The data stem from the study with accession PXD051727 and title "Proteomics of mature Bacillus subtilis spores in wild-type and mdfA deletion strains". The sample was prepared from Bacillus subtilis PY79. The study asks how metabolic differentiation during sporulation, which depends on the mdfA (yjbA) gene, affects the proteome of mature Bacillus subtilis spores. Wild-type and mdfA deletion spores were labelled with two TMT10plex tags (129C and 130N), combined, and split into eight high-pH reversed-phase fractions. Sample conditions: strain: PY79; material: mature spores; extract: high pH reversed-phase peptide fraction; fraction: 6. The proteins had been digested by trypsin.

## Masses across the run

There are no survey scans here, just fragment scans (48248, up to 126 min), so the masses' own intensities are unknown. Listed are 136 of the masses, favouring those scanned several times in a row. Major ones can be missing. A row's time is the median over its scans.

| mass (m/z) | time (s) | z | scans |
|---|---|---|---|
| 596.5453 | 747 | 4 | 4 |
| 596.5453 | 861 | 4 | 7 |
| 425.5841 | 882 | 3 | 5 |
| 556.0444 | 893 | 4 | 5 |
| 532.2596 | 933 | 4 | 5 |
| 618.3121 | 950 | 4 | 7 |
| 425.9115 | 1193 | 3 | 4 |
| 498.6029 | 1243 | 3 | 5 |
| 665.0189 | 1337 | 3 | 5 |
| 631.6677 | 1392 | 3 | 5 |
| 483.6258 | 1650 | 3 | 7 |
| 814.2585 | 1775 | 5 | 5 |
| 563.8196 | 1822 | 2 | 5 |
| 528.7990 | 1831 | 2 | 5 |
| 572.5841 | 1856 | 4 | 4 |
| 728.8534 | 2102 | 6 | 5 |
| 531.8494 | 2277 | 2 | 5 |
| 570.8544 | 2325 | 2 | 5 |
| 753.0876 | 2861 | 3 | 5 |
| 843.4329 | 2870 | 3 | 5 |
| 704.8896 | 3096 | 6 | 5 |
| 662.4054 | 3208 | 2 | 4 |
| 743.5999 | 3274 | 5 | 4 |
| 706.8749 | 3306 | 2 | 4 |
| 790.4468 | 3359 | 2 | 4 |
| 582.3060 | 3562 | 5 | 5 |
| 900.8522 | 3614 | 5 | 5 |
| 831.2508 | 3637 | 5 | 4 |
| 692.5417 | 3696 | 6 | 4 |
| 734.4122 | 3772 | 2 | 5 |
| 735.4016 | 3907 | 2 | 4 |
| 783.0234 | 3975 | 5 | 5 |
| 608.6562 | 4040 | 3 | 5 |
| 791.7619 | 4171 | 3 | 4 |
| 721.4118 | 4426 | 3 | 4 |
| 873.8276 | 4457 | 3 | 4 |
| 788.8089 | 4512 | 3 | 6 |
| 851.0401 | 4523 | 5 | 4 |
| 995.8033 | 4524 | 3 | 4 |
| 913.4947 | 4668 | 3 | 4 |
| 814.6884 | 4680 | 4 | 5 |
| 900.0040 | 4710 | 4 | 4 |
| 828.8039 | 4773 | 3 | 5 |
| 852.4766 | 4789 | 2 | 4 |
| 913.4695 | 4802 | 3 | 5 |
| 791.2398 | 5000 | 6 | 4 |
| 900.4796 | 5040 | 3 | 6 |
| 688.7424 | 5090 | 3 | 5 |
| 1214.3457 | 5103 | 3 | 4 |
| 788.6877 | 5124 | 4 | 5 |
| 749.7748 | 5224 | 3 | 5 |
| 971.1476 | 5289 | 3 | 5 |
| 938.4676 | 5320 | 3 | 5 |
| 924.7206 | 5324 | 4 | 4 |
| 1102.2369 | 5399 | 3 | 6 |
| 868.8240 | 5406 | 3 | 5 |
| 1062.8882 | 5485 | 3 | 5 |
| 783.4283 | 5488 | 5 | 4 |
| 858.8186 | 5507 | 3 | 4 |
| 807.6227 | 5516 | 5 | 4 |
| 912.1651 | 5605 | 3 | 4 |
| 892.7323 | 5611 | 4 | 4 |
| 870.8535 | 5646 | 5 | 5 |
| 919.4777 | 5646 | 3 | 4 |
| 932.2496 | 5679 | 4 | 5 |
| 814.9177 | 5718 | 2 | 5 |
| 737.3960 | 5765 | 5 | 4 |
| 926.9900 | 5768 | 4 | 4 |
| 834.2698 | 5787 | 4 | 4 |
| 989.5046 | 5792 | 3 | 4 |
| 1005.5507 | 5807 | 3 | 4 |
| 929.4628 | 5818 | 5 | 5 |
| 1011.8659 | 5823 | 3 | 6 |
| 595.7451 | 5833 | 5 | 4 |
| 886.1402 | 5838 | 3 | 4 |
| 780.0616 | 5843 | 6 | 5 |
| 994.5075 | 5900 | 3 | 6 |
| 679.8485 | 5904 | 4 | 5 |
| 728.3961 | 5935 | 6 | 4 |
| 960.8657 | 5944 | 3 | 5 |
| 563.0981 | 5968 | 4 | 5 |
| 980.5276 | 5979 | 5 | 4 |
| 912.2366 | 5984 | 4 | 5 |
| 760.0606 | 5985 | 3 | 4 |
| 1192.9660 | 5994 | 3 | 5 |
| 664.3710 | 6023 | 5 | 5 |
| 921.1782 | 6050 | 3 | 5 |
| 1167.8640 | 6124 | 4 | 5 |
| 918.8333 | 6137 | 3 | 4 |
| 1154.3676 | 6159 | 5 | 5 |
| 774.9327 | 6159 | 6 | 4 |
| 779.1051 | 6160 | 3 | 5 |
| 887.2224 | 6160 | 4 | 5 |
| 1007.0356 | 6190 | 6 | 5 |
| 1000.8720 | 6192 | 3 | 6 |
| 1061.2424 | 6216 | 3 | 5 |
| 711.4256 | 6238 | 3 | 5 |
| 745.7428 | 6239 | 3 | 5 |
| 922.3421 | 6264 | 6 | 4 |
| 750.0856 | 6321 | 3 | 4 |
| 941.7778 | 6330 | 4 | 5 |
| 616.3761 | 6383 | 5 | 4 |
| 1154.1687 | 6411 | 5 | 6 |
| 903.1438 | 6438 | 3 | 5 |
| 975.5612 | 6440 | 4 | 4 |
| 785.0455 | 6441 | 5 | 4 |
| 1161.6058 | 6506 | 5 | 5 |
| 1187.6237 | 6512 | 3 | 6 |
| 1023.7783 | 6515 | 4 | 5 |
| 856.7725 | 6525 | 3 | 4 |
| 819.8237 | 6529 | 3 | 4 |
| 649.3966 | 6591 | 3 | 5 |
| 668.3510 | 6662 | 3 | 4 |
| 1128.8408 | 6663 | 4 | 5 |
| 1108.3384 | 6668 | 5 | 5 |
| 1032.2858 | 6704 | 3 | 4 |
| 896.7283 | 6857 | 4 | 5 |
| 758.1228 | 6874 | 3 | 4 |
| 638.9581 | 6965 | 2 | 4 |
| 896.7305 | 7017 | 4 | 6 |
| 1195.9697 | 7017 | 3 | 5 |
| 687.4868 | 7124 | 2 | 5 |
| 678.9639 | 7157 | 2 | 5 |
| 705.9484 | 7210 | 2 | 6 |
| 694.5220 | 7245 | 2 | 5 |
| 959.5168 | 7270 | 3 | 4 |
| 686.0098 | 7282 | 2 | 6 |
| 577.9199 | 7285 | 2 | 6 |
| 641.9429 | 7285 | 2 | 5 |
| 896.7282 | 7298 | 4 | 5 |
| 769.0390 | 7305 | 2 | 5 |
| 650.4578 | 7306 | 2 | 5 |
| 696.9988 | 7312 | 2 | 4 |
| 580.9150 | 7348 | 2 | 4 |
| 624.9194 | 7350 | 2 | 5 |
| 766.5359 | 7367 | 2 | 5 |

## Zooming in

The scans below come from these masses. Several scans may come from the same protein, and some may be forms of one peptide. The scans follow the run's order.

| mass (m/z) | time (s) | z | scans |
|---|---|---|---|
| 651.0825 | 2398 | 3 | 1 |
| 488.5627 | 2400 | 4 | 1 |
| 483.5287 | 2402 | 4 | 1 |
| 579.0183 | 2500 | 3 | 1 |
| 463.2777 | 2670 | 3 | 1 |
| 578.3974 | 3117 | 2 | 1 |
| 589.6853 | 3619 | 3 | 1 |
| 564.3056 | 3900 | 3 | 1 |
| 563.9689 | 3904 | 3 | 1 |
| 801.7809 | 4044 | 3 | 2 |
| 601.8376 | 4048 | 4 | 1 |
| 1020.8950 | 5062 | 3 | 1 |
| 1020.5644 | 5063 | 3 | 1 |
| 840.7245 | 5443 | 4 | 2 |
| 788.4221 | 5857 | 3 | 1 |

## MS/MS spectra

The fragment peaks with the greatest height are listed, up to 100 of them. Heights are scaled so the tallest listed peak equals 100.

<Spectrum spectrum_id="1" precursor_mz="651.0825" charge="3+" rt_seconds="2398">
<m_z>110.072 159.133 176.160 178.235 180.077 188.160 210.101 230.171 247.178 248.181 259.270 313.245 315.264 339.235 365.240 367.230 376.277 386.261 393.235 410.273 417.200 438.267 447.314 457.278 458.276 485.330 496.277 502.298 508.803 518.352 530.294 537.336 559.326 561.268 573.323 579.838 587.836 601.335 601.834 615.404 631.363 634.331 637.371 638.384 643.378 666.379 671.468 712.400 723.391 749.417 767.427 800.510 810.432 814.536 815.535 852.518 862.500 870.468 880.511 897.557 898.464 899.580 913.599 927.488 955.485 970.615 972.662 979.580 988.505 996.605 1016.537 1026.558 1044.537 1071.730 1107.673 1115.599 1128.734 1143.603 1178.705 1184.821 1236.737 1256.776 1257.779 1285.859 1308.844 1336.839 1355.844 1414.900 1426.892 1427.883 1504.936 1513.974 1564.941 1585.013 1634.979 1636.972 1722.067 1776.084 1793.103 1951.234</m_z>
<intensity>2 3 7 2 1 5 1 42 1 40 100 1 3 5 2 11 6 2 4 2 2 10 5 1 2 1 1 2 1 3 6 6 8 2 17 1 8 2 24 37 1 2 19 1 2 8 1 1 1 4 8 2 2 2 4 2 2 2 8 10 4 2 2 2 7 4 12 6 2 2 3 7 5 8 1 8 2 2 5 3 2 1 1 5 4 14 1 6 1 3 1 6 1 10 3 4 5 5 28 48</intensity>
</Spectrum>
Suggested sequence: [TMT6plex]-HAVETIVK[TMT6plex]PAAK[TMT6plex]
ID confidence: 99%
Peak annotations:
376.277: y1
447.314: y2
518.352: y3
615.404: y4
972.662: y5
1071.730: y6
1184.821: y7
1285.859: y8
1414.900: y9
1513.974: y10
1585.013: y11
367.230: b1
438.267: b2
537.336: b3
666.379: b4
767.427: b5
880.511: b6
979.580: b7
1336.839: b8
1504.936: b10
749.417: b5-H2O
862.500: b6-H2O
339.235: a1
410.273: a2
638.384: a4
852.518: a6
1308.844: a8
1951.234: prec
671.468: int(TIVK[TMT6plex])
110.072: imm H
230.171: whole tag

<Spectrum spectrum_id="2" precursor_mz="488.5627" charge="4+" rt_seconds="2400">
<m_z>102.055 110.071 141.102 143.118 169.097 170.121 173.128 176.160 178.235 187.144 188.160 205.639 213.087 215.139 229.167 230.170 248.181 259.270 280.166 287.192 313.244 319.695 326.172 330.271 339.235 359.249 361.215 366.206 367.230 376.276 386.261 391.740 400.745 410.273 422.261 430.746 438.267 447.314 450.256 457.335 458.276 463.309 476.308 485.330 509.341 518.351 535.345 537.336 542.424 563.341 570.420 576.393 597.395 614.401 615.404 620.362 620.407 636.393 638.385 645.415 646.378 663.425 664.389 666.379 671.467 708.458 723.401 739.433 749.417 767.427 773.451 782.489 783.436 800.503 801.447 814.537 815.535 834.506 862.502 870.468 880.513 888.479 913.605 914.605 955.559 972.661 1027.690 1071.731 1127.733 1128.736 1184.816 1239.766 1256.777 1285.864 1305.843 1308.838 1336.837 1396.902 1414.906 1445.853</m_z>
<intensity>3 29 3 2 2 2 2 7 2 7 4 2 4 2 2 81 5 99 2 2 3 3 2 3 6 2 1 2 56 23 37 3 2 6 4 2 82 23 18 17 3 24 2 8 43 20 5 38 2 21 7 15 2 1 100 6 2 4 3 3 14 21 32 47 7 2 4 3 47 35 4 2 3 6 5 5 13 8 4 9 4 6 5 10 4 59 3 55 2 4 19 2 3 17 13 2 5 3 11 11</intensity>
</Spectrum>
Same neutral mass as scan 1, at another charge and at about the same time. Recurring here: scan 1's y2, y3, y4, y5, y6, y7, y8 and y9.
Suggested sequence: [TMT6plex]-HAVETIVK[TMT6plex]PAAK[TMT6plex]
ID confidence: 99%
Peak annotations:
376.276: y1
447.314: y2
518.351: y3
615.404: y4
972.661: y5
1071.731: y6
1184.816: y7
1285.864: y8
1414.906: y9
367.230: b1
438.267: b2
537.336: b3
666.379: b4
767.427: b5
880.513: b6
1336.837: b8
359.249: y1-NH3
597.395: y4-H2O
1396.902: y9-H2O
749.417: b5-H2O
862.502: b6-H2O
339.235: a1
410.273: a2
509.341: a3
638.385: a4
739.433: a5
1308.838: a8
141.102: int(PA-CO)
169.097: int(PA)
187.144: int(TI-CO)
215.139: int(TI)
457.335: int(VK[TMT6plex])
570.420: int(IVK[TMT6plex])
671.467: int(TIVK[TMT6plex])
102.055: imm E
110.071: imm H
230.170: whole tag

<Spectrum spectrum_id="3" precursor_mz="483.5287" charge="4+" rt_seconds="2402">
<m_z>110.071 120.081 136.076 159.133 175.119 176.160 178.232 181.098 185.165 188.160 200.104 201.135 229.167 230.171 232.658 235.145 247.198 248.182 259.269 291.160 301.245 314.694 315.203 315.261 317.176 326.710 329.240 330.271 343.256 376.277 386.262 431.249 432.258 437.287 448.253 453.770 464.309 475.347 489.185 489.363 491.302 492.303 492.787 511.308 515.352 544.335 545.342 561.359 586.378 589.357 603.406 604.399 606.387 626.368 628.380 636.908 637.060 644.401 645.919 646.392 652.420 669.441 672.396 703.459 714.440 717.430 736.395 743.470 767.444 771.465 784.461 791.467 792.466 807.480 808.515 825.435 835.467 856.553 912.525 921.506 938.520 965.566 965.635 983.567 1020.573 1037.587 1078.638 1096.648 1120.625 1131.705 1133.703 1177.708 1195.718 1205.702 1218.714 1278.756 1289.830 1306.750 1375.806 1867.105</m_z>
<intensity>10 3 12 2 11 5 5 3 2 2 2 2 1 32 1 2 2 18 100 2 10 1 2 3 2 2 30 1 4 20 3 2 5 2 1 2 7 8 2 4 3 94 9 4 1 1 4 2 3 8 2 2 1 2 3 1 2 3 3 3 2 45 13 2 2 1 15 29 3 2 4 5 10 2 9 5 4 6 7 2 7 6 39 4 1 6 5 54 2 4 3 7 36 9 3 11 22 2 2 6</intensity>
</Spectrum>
Suggested sequence: [TMT6plex]-VYPM[Oxidation]VIAQDHK[TMT6plex]R
ID confidence: 99%
Peak annotations:
175.119: y1
669.441: y3
784.461: y4
912.525: y5
983.567: y6
1096.648: y7
1195.718: y8
448.253: y9 3+
329.240: b1
492.303: b2
589.357: b3
736.395: b4
835.467: b5
515.352: y2-NH3
652.420: y3-NH3
326.710: y3-NH3 2+
767.444: y4-NH3
965.566: y6-H2O
1078.638: y7-H2O
1177.708: y8-H2O
1278.756: y9-CH4SO
1375.806: y10-CH4SO
672.396: b4-CH4SO
771.465: b5-CH4SO
301.245: a1
464.309: a2
561.359: a3
200.104: int(AQ)
110.071: imm H
136.076: imm Y
230.171: whole tag

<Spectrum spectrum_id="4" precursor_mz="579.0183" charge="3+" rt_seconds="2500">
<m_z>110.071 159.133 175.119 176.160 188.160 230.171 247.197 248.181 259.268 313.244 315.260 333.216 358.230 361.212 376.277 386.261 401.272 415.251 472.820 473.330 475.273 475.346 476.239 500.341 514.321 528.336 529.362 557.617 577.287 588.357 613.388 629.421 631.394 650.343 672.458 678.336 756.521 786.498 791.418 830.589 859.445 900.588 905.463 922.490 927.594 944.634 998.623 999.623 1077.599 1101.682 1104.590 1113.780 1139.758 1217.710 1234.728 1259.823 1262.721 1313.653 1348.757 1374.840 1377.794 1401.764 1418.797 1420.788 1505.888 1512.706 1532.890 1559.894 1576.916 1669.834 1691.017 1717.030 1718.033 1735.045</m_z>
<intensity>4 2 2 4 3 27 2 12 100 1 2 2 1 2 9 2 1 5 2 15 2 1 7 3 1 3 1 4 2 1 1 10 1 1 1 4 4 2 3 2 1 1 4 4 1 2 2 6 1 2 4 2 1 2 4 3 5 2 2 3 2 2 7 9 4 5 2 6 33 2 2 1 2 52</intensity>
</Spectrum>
Suggested sequence: [TMT6plex]-MDTTINK[TMT6plex]PK[TMT6plex]
ID confidence: 99%
Peak annotations:
376.277: y1
473.330: y2
830.589: y3
944.634: y4
472.820: y4 2+
529.362: y5 2+
1259.823: y7
1374.840: y8
361.212: b1
476.239: b2
577.287: b3
678.336: b4
791.418: b5
905.463: b6
1262.721: b7
333.216: a1
650.343: a4
1234.728: a7
1735.045: prec
230.171: whole tag

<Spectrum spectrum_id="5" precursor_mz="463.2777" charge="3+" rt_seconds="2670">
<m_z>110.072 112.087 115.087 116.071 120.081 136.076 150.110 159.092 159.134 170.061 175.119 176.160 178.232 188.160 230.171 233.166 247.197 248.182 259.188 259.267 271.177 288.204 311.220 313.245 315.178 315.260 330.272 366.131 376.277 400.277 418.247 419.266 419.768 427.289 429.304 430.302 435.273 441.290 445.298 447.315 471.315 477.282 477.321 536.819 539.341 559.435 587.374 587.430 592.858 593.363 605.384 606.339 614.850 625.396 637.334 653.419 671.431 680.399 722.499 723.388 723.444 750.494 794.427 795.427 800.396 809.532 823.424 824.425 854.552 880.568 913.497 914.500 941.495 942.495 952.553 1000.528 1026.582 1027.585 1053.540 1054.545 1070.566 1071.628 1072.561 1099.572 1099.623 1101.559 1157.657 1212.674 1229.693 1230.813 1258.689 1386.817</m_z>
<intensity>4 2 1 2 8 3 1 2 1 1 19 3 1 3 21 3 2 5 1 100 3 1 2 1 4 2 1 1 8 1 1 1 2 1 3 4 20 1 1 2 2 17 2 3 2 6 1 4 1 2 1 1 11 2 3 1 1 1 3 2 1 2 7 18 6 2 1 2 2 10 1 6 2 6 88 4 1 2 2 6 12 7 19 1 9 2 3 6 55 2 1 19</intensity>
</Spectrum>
Suggested sequence: [TMT6plex]-K[TMT6plex]YSDFIR selected as M+1
ID confidence: 99%
Peak annotations:
175.119: y1
288.204: y2
435.273: y3
637.334: y5
800.396: y6
587.430: b1
750.494: b2
419.266: b3 2+
952.553: b4
1099.623: b5
271.177: y2-NH3
418.247: y3-NH3
559.435: a1
722.499: a2
809.532: a3
1071.628: a5
1386.817: prec
366.131: int(YSD)
112.087: imm R-NH3
120.081: imm F
136.076: imm Y
230.171: whole tag
419.768: b3 2+ isotope

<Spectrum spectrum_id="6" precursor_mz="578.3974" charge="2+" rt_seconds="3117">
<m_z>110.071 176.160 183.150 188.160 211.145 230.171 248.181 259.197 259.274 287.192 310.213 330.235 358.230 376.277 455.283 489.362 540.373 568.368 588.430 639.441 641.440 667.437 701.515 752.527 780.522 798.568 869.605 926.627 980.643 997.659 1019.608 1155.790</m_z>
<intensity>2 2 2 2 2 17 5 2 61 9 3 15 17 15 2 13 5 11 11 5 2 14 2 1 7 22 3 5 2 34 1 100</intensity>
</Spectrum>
Suggested sequence: [TMT6plex]-GAPIVIK[TMT6plex]
ID confidence: 99%
Peak annotations:
376.277: y1
489.362: y2
588.430: y3
701.515: y4
798.568: y5
869.605: y6
287.192: b1
358.230: b2
455.283: b3
568.368: b4
667.437: b5
780.522: b6
259.197: a1
330.235: a2
540.373: a4
639.441: a5
752.527: a6
1155.790: prec
310.213: int(PIV)
230.171: whole tag

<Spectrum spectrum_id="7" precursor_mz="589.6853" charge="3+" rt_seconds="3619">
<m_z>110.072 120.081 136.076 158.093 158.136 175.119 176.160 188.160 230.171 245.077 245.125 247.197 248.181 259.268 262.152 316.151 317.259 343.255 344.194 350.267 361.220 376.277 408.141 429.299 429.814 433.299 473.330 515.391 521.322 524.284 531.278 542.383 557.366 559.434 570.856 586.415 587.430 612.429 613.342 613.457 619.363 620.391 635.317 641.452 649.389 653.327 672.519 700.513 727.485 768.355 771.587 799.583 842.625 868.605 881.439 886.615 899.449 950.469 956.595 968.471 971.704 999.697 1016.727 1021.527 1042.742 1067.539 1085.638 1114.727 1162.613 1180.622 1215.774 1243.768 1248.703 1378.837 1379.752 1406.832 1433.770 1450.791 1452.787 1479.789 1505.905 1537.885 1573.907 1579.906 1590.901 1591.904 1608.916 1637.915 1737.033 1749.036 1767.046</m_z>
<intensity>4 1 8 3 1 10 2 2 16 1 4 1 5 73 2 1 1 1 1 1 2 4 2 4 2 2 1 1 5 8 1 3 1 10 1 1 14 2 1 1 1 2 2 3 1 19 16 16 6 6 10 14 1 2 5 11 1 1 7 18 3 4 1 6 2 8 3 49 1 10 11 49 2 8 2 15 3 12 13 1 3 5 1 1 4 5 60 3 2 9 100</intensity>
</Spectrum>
Suggested sequence: [TMT6plex]-K[TMT6plex]LVSLDEYVSR
ID confidence: 99%
Peak annotations:
175.119: y1
262.152: y2
361.220: y3
524.284: y4
653.327: y5
768.355: y6
881.439: y7
968.471: y8
1067.539: y9
1180.622: y10
587.430: b1
700.513: b2
799.583: b3
886.615: b4
999.697: b5
1114.727: b6
1243.768: b7
1406.832: b8
1505.905: b9
158.093: y1-NH3
245.125: y2-NH3
344.194: y3-NH3
635.317: y5-H2O
950.469: y8-H2O
1162.613: y10-H2O
868.605: b4-H2O
559.434: a1
672.519: a2
771.587: a3
971.704: a5
1215.774: a7
1378.837: a8
1767.046: prec
245.077: int(DE)
316.151: int(SLD)
408.141: int(DEY)
136.076: imm Y
230.171: whole tag

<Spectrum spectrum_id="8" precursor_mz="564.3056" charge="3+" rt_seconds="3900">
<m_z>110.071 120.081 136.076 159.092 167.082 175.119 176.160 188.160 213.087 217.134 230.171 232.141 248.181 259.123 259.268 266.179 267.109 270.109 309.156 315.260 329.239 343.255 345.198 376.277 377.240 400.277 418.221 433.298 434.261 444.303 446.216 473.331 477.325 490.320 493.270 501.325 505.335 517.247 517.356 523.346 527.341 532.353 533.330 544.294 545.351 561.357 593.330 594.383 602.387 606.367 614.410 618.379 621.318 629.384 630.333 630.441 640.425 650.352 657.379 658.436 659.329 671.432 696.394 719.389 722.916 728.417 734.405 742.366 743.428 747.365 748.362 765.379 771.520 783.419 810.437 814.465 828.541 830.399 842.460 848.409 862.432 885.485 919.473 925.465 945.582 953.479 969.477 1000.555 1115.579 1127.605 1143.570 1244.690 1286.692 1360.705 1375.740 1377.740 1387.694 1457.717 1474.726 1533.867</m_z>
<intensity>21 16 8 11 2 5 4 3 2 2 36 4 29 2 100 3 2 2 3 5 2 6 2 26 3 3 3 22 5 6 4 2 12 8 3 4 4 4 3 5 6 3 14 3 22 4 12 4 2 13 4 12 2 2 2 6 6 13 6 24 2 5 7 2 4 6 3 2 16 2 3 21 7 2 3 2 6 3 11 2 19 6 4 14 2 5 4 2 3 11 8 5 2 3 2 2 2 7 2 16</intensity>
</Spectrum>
Suggested sequence: [TMT6plex]-FGVYNDFGANK[TMT6plex] selected as M+1
ID confidence: 99%
Peak annotations:
376.277: y1
490.320: y2
561.357: y3
618.379: y4
377.240: b1
434.261: b2
533.330: b3
696.394: b4
810.437: b5
925.465: b6
505.335: a3
120.081: imm F
136.076: imm Y
230.171: whole tag

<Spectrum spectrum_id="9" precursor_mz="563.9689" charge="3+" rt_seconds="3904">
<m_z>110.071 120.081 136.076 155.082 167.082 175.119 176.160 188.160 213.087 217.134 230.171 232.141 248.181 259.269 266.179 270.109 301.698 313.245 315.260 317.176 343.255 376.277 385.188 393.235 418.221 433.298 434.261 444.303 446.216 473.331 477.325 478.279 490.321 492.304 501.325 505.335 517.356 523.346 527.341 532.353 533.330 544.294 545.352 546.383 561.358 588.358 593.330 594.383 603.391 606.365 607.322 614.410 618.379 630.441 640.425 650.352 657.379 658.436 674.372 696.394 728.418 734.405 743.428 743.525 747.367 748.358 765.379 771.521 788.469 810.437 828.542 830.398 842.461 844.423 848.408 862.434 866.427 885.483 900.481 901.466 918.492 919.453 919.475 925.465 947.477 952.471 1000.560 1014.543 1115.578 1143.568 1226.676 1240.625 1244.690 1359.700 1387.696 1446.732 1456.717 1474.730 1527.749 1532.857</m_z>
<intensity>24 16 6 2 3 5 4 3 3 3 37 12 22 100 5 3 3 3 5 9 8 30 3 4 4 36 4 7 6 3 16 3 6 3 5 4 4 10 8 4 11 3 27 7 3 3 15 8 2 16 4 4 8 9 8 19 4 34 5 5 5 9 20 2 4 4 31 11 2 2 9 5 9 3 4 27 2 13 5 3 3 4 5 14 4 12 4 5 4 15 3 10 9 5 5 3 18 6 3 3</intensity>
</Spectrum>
Suggested sequence: [TMT6plex]-FGVYNDFGANK[TMT6plex]
ID confidence: 90%
Peak annotations:
376.277: y1
490.321: y2
561.358: y3
618.379: y4
434.261: b2
533.330: b3
696.394: b4
810.437: b5
925.465: b6
505.335: a3
120.081: imm F
136.076: imm Y
230.171: whole tag

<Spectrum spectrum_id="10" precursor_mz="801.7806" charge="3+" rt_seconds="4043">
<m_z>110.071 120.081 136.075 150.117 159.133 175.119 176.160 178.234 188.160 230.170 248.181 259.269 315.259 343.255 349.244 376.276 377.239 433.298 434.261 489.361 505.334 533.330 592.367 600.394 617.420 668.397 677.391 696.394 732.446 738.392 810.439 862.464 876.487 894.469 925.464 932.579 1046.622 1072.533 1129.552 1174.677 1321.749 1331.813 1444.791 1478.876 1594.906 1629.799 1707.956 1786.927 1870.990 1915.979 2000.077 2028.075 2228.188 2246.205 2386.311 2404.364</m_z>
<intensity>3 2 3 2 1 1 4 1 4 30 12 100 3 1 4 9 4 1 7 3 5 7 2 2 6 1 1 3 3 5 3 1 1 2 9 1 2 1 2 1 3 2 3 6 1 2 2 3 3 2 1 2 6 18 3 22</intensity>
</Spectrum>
Compared with scan 9, the neutral mass is about 713.44 Da heavier. Recurring here: that scan's b2, b3, b4, b5, b6 and y1. Moved by the same mass: scan 9's y4 to 1331.813 (y8 here).
Suggested sequence: [TMT6plex]-FGVYNDFGANK[TMT6plex]DQLK[TMT6plex]
ID confidence: 99%
Peak annotations:
376.276: y1
489.361: y2
617.420: y3
732.446: y4
1331.813: y8
1478.876: y9
1707.956: y11
377.239: b1
434.261: b2
533.330: b3
696.394: b4
810.439: b5
925.464: b6
1072.533: b7
1129.552: b8
1786.927: b12
2028.075: b14
600.394: y3-NH3
349.244: a1
505.334: a3
668.397: a4
2000.077: a14
120.081: imm F
136.075: imm Y
230.170: whole tag

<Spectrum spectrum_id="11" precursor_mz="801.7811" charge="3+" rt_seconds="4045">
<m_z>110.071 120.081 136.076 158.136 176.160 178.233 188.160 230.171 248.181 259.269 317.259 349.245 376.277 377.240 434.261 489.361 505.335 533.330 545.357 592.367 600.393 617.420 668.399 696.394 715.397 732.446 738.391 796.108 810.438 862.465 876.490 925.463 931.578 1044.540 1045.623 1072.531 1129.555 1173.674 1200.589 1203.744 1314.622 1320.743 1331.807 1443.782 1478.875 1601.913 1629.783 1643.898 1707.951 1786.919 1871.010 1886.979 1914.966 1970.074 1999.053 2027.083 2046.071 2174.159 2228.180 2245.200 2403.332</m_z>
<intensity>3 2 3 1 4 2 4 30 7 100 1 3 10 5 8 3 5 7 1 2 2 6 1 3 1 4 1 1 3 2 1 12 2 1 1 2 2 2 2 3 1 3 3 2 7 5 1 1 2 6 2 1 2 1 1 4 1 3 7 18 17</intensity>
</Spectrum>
The same precursor as scan 10 and at about the same time. Shared peaks include that scan's b12, y1, y2, y3, y4, y8, y9 and y11.
Suggested sequence: [TMT6plex]-FGVYNDFGANK[TMT6plex]DQLK[TMT6plex]
ID confidence: 99%
Peak annotations:
376.277: y1
489.361: y2
617.420: y3
732.446: y4
545.357: y5 2+
1203.744: y6
1331.807: y8
1478.875: y9
1707.951: y11
1871.010: y12
1970.074: y13
2027.083: y14
377.240: b1
434.261: b2
533.330: b3
696.394: b4
810.438: b5
925.463: b6
1072.531: b7
1129.555: b8
1200.589: b9
1786.919: b12
1914.966: b13
600.393: y3-NH3
349.245: a1
505.335: a3
668.399: a4
1044.540: a7
1886.979: a13
796.108: prec-NH3 3+
2403.332: prec
715.397: int(NK[TMT6plex]DQ)
120.081: imm F
136.076: imm Y
230.171: whole tag

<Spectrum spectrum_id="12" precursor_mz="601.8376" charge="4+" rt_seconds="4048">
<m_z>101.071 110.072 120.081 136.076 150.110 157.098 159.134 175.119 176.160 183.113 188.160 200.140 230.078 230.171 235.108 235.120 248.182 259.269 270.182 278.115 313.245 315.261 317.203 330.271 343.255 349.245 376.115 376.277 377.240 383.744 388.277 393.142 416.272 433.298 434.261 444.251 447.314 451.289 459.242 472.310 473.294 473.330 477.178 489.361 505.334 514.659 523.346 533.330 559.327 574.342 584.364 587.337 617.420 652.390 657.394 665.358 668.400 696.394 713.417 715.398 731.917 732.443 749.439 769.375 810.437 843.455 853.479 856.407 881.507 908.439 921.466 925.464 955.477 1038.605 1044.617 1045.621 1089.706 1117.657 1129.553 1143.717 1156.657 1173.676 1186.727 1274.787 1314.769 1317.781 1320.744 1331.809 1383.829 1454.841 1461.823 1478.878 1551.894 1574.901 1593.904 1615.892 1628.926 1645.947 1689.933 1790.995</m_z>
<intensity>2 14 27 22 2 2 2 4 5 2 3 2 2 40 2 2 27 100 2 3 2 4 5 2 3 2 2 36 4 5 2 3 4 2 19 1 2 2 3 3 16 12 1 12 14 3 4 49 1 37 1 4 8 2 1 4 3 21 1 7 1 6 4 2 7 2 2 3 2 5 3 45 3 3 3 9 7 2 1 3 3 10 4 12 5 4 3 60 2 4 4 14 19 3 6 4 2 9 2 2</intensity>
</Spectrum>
Suggested sequence: [TMT6plex]-FGVYNDFGANK[TMT6plex]DQLK[TMT6plex] selected as M+1
ID confidence: 99%
Peak annotations:
376.277: y1
489.361: y2
617.420: y3
732.443: y4
1089.706: y5
1274.787: y7
1331.809: y8
1478.878: y9
1593.904: y10
377.240: b1
434.261: b2
533.330: b3
696.394: b4
810.437: b5
925.464: b6
1129.553: b8
1186.727: y6-NH3
1689.933: y11-H2O
908.439: b6-NH3
349.245: a1
505.334: a3
668.400: a4
157.098: int(GV)
230.078: int(ND)
278.115: int(YN)
393.142: int(YND)
472.310: int(NK[TMT6plex])
473.294: int(K[TMT6plex]D)
587.337: int(NK[TMT6plex]D)
715.398: int(NK[TMT6plex]DQ)
101.071: imm Q
120.081: imm F
136.076: imm Y
230.171: whole tag

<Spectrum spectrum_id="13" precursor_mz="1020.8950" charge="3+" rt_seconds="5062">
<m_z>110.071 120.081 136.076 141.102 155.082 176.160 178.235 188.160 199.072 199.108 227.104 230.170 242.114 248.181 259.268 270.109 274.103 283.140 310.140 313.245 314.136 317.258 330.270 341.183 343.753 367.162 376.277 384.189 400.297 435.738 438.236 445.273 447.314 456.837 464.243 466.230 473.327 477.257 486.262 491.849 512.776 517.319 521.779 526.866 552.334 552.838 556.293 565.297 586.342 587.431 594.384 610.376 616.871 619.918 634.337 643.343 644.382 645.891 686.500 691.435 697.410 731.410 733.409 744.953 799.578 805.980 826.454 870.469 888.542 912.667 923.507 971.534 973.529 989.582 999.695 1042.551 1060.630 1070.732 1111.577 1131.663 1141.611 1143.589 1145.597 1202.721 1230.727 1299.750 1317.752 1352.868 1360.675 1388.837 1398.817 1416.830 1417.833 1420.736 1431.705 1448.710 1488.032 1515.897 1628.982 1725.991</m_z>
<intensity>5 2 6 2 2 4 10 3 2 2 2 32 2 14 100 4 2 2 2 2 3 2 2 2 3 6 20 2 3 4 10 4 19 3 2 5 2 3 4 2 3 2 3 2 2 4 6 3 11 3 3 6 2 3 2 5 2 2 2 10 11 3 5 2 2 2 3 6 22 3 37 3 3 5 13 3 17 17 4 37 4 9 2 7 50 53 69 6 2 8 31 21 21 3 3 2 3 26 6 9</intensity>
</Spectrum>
Suggested sequence: [TMT6plex]-WK[TMT6plex]DTAAVSVVLASEGYPESYAK[TMT6plex] selected as M+2
ID confidence: 99%
Peak annotations:
376.277: y1
447.314: y2
610.376: y3
697.410: y4
826.454: y5
923.507: y6
1143.589: y8
888.542: b3
989.582: b4
1060.630: b5
1131.663: b6
1230.727: b7
1317.752: b8
1416.830: b9
1515.897: b10
1628.982: b11
1299.750: b8-H2O
1398.817: b9-H2O
805.980: b11-H2O 2+
1388.837: a9
199.108: int(PE-CO)
227.104: int(PE)
274.103: int(SEG)
314.136: int(PES)
136.076: imm Y
230.170: whole tag
1417.833: b9 isotope

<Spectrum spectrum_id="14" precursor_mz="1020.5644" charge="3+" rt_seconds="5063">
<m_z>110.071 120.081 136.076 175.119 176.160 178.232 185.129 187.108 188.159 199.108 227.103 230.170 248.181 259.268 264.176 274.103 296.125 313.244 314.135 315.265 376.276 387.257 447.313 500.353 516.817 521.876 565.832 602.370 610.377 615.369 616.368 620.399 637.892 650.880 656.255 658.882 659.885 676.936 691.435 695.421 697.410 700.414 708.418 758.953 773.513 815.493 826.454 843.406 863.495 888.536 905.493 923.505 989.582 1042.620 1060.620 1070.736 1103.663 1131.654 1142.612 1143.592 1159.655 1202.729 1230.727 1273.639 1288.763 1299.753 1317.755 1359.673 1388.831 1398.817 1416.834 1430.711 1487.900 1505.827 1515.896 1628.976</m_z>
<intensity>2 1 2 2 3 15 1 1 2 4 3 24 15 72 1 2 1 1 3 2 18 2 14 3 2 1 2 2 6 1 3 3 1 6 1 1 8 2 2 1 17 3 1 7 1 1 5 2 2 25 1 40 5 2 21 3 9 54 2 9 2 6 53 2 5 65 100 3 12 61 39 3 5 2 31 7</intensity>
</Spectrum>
Suggested sequence: [TMT6plex]-WK[TMT6plex]DTAAVSVVLASEGYPESYAK[TMT6plex] selected as M+1
ID confidence: 99%
Peak annotations:
376.276: y1
447.313: y2
610.377: y3
697.410: y4
826.454: y5
923.505: y6
1143.592: y8
1359.673: y10
1430.711: y11
773.513: b2
387.257: b2 2+
888.536: b3
989.582: b4
1060.620: b5
1131.654: b6
1230.727: b7
1317.755: b8
1416.834: b9
1515.896: b10
1628.976: b11
905.493: y6-H2O
1042.620: b5-H2O
1299.753: b8-H2O
1398.817: b9-H2O
1103.663: a6
1202.729: a7
1388.831: a9
1487.900: a10
185.129: int(LA)
187.108: int(VS)
199.108: int(PE-CO)
227.103: int(PE)
274.103: int(SEG)
296.125: int(PES-H2O)
314.135: int(PES)
136.076: imm Y
230.170: whole tag

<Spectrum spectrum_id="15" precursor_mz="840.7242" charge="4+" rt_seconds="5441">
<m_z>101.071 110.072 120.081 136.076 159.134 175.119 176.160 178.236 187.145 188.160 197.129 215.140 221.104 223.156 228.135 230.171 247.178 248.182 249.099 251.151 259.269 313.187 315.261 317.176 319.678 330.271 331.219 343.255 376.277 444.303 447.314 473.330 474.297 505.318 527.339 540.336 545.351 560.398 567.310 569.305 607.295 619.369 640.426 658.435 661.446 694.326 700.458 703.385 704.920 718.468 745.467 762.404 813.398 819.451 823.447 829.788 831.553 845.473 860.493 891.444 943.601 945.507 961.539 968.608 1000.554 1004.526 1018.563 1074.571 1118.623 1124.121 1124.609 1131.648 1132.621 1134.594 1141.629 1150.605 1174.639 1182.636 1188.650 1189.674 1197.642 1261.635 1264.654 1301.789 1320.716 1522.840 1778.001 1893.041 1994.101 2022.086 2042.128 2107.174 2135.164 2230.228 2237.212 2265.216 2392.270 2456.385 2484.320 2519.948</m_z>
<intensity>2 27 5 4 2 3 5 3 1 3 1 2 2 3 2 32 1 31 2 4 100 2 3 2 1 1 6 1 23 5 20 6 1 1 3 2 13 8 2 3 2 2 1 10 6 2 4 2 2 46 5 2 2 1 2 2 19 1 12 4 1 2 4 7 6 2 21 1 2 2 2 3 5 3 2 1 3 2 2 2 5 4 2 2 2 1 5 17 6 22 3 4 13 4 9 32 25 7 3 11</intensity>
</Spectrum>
Suggested sequence: [TMT6plex]-TLTISDTGIGMTK[TMT6plex]DELEQHLGTIAK[TMT6plex]
ID confidence: 99%
Peak annotations:
376.277: y1
447.314: y2
560.398: y3
661.446: y4
718.468: y5
831.553: y6
968.608: y7
331.219: b1
444.303: b2
545.351: b3
658.435: b4
745.467: b5
860.493: b6
961.539: b7
1018.563: b8
1131.648: b9
1893.041: b14
2022.086: b15
2135.164: b16
1132.621: b17 2+
2392.270: b18
700.458: y5-H2O
527.339: b3-H2O
640.426: b4-H2O
1000.554: b8-H2O
1994.101: a15
2107.174: a16
187.145: int(LT-CO)
197.129: int(LT-H2O)
215.140: int(LT)
223.156: int(HL-CO)
228.135: int(GIG)
251.151: int(HL)
703.385: int(TK[TMT6plex]DE)
101.071: imm Q
110.072: imm H
230.171: whole tag

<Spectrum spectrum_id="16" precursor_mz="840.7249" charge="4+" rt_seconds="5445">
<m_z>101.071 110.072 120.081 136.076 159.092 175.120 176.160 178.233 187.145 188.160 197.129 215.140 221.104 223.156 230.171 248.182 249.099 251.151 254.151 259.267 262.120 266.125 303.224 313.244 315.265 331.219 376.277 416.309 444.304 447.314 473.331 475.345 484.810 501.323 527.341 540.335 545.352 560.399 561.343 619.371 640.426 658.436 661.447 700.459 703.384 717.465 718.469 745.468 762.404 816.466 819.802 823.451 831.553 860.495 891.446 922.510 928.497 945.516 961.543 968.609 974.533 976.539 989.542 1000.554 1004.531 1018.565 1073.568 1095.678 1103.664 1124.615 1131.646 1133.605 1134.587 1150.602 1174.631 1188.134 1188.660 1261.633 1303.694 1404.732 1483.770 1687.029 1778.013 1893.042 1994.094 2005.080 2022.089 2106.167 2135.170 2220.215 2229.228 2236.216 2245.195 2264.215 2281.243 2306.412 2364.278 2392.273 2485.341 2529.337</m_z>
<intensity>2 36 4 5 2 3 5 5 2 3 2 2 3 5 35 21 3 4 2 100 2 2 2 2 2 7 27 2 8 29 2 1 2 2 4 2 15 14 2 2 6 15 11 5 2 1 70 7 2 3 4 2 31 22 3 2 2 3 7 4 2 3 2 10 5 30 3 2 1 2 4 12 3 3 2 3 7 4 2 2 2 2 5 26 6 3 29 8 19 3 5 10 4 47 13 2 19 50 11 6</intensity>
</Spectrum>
The same precursor as scan 15 and at about the same time. Recurring here: scan 15's b18, y1, y2, y3, y4, y5, y6 and y7.
Suggested sequence: [TMT6plex]-TLTISDTGIGMTK[TMT6plex]DELEQHLGTIAK[TMT6plex]
ID confidence: 99%
Peak annotations:
376.277: y1
447.314: y2
560.399: y3
661.447: y4
718.469: y5
831.553: y6
968.609: y7
484.810: y7 2+
2229.228: y16
331.219: b1
444.304: b2
545.352: b3
658.436: b4
745.468: b5
860.495: b6
961.543: b7
1018.565: b8
1131.646: b9
1188.660: b10
1778.013: b13
1893.042: b14
2022.089: b15
2135.170: b16
2264.215: b17
2392.273: b18
2529.337: b19
700.459: y5-H2O
527.341: b3-H2O
640.426: b4-H2O
1000.554: b8-H2O
2005.080: b15-NH3
1188.134: b18-NH3 2+
303.224: a1
416.309: a2
1994.094: a15
2236.216: a17
2364.278: a18
187.145: int(LT-CO)
197.129: int(LT-H2O)
215.140: int(LT)
223.156: int(HL-CO)
251.151: int(HL)
266.125: int(QH)
703.384: int(TK[TMT6plex]DE)
101.071: imm Q
110.072: imm H
230.171: whole tag

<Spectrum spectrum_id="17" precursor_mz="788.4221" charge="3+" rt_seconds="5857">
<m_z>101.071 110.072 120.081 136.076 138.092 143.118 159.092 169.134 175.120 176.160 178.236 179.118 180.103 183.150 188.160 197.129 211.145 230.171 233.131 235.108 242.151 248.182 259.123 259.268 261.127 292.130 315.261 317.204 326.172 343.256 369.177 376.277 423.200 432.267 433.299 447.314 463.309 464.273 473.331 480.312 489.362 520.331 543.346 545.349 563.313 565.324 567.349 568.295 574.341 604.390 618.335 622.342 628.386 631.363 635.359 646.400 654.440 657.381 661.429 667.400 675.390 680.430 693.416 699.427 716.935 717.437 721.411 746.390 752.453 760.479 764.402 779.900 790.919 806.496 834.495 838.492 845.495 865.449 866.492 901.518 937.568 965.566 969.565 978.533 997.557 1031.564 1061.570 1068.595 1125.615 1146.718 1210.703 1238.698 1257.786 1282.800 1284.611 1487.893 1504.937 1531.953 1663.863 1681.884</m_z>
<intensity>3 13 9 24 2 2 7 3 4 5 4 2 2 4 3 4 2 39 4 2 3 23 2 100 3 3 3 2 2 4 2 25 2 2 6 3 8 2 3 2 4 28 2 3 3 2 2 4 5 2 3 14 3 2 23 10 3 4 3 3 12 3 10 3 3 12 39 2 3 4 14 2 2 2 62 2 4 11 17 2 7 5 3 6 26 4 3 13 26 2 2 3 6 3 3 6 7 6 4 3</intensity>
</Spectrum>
Suggested sequence: [TMT6plex]-SFTGVLYAGLM[Oxidation]LTEN[Deamidated]GSK[TMT6plex]
ID confidence: 99%
Peak annotations:
376.277: y1
463.309: y2
520.331: y3
635.359: y4
764.402: y5
865.449: y6
978.533: y7
317.204: b1
464.273: b2
565.324: b3
622.342: b4
721.411: b5
834.495: b6
997.557: b7
1068.595: b8
1125.615: b9
1238.698: b10
618.335: y4-NH3
746.390: y5-H2O
1061.570: y8-CH4SO
693.416: a5
806.496: a6
969.565: a7
1210.703: a10
233.131: int(LM[Oxidation]-CO)
235.108: int(YA)
242.151: int(AGL)
261.127: int(LM[Oxidation])
292.130: int(YAG)
120.081: imm F
136.076: imm Y
230.171: whole tag

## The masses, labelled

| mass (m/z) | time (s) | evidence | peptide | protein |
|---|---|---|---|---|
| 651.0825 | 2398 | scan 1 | [TMT6plex]-HAVETIVK[TMT6plex]PAAK[TMT6plex] | purD |
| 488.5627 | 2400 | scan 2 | [TMT6plex]-HAVETIVK[TMT6plex]PAAK[TMT6plex] | purD |
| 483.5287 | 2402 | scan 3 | [TMT6plex]-VYPM[Oxidation]VIAQDHK[TMT6plex]R | purD |
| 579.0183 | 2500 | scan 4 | [TMT6plex]-MDTTINK[TMT6plex]PK[TMT6plex] | htpG |
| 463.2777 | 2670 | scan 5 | [TMT6plex]-K[TMT6plex]YSDFIR selected as M+1 | htpG |
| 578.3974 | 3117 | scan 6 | [TMT6plex]-GAPIVIK[TMT6plex] | purD |
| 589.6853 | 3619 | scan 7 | [TMT6plex]-K[TMT6plex]LVSLDEYVSR | htpG |
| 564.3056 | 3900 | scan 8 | [TMT6plex]-FGVYNDFGANK[TMT6plex] selected as M+1 | htpG |
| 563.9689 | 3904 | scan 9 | [TMT6plex]-FGVYNDFGANK[TMT6plex] | htpG |
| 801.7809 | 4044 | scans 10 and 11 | [TMT6plex]-FGVYNDFGANK[TMT6plex]DQLK[TMT6plex] | htpG |
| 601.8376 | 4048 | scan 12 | [TMT6plex]-FGVYNDFGANK[TMT6plex]DQLK[TMT6plex] selected as M+1 | htpG |
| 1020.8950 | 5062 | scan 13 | [TMT6plex]-WK[TMT6plex]DTAAVSVVLASEGYPESYAK[TMT6plex] selected as M+2 | purD |
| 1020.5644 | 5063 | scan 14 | [TMT6plex]-WK[TMT6plex]DTAAVSVVLASEGYPESYAK[TMT6plex] selected as M+1 | purD |
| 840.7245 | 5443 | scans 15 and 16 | [TMT6plex]-TLTISDTGIGMTK[TMT6plex]DELEQHLGTIAK[TMT6plex] | htpG |
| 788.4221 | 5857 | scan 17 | [TMT6plex]-SFTGVLYAGLM[Oxidation]LTEN[Deamidated]GSK[TMT6plex] | purD |

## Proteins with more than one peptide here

- Scans 1, 2, 3, 6, 13, 14 and 17: 5 peptides of Phosphoribosylamine--glycine ligase (purD, P12039). These scans cover residues 137-143, 204-215, 244-255, 263-280 and 321-342 of its 422 residues.
- Scans 4, 5, 7, 8, 9, 10, 11, 12, 15 and 16: 6 peptides of Chaperone protein HtpG (htpG, P46208). These scans cover residues 72-96, 197-203, 208-216, 389-403 and 415-425 of its 626 residues.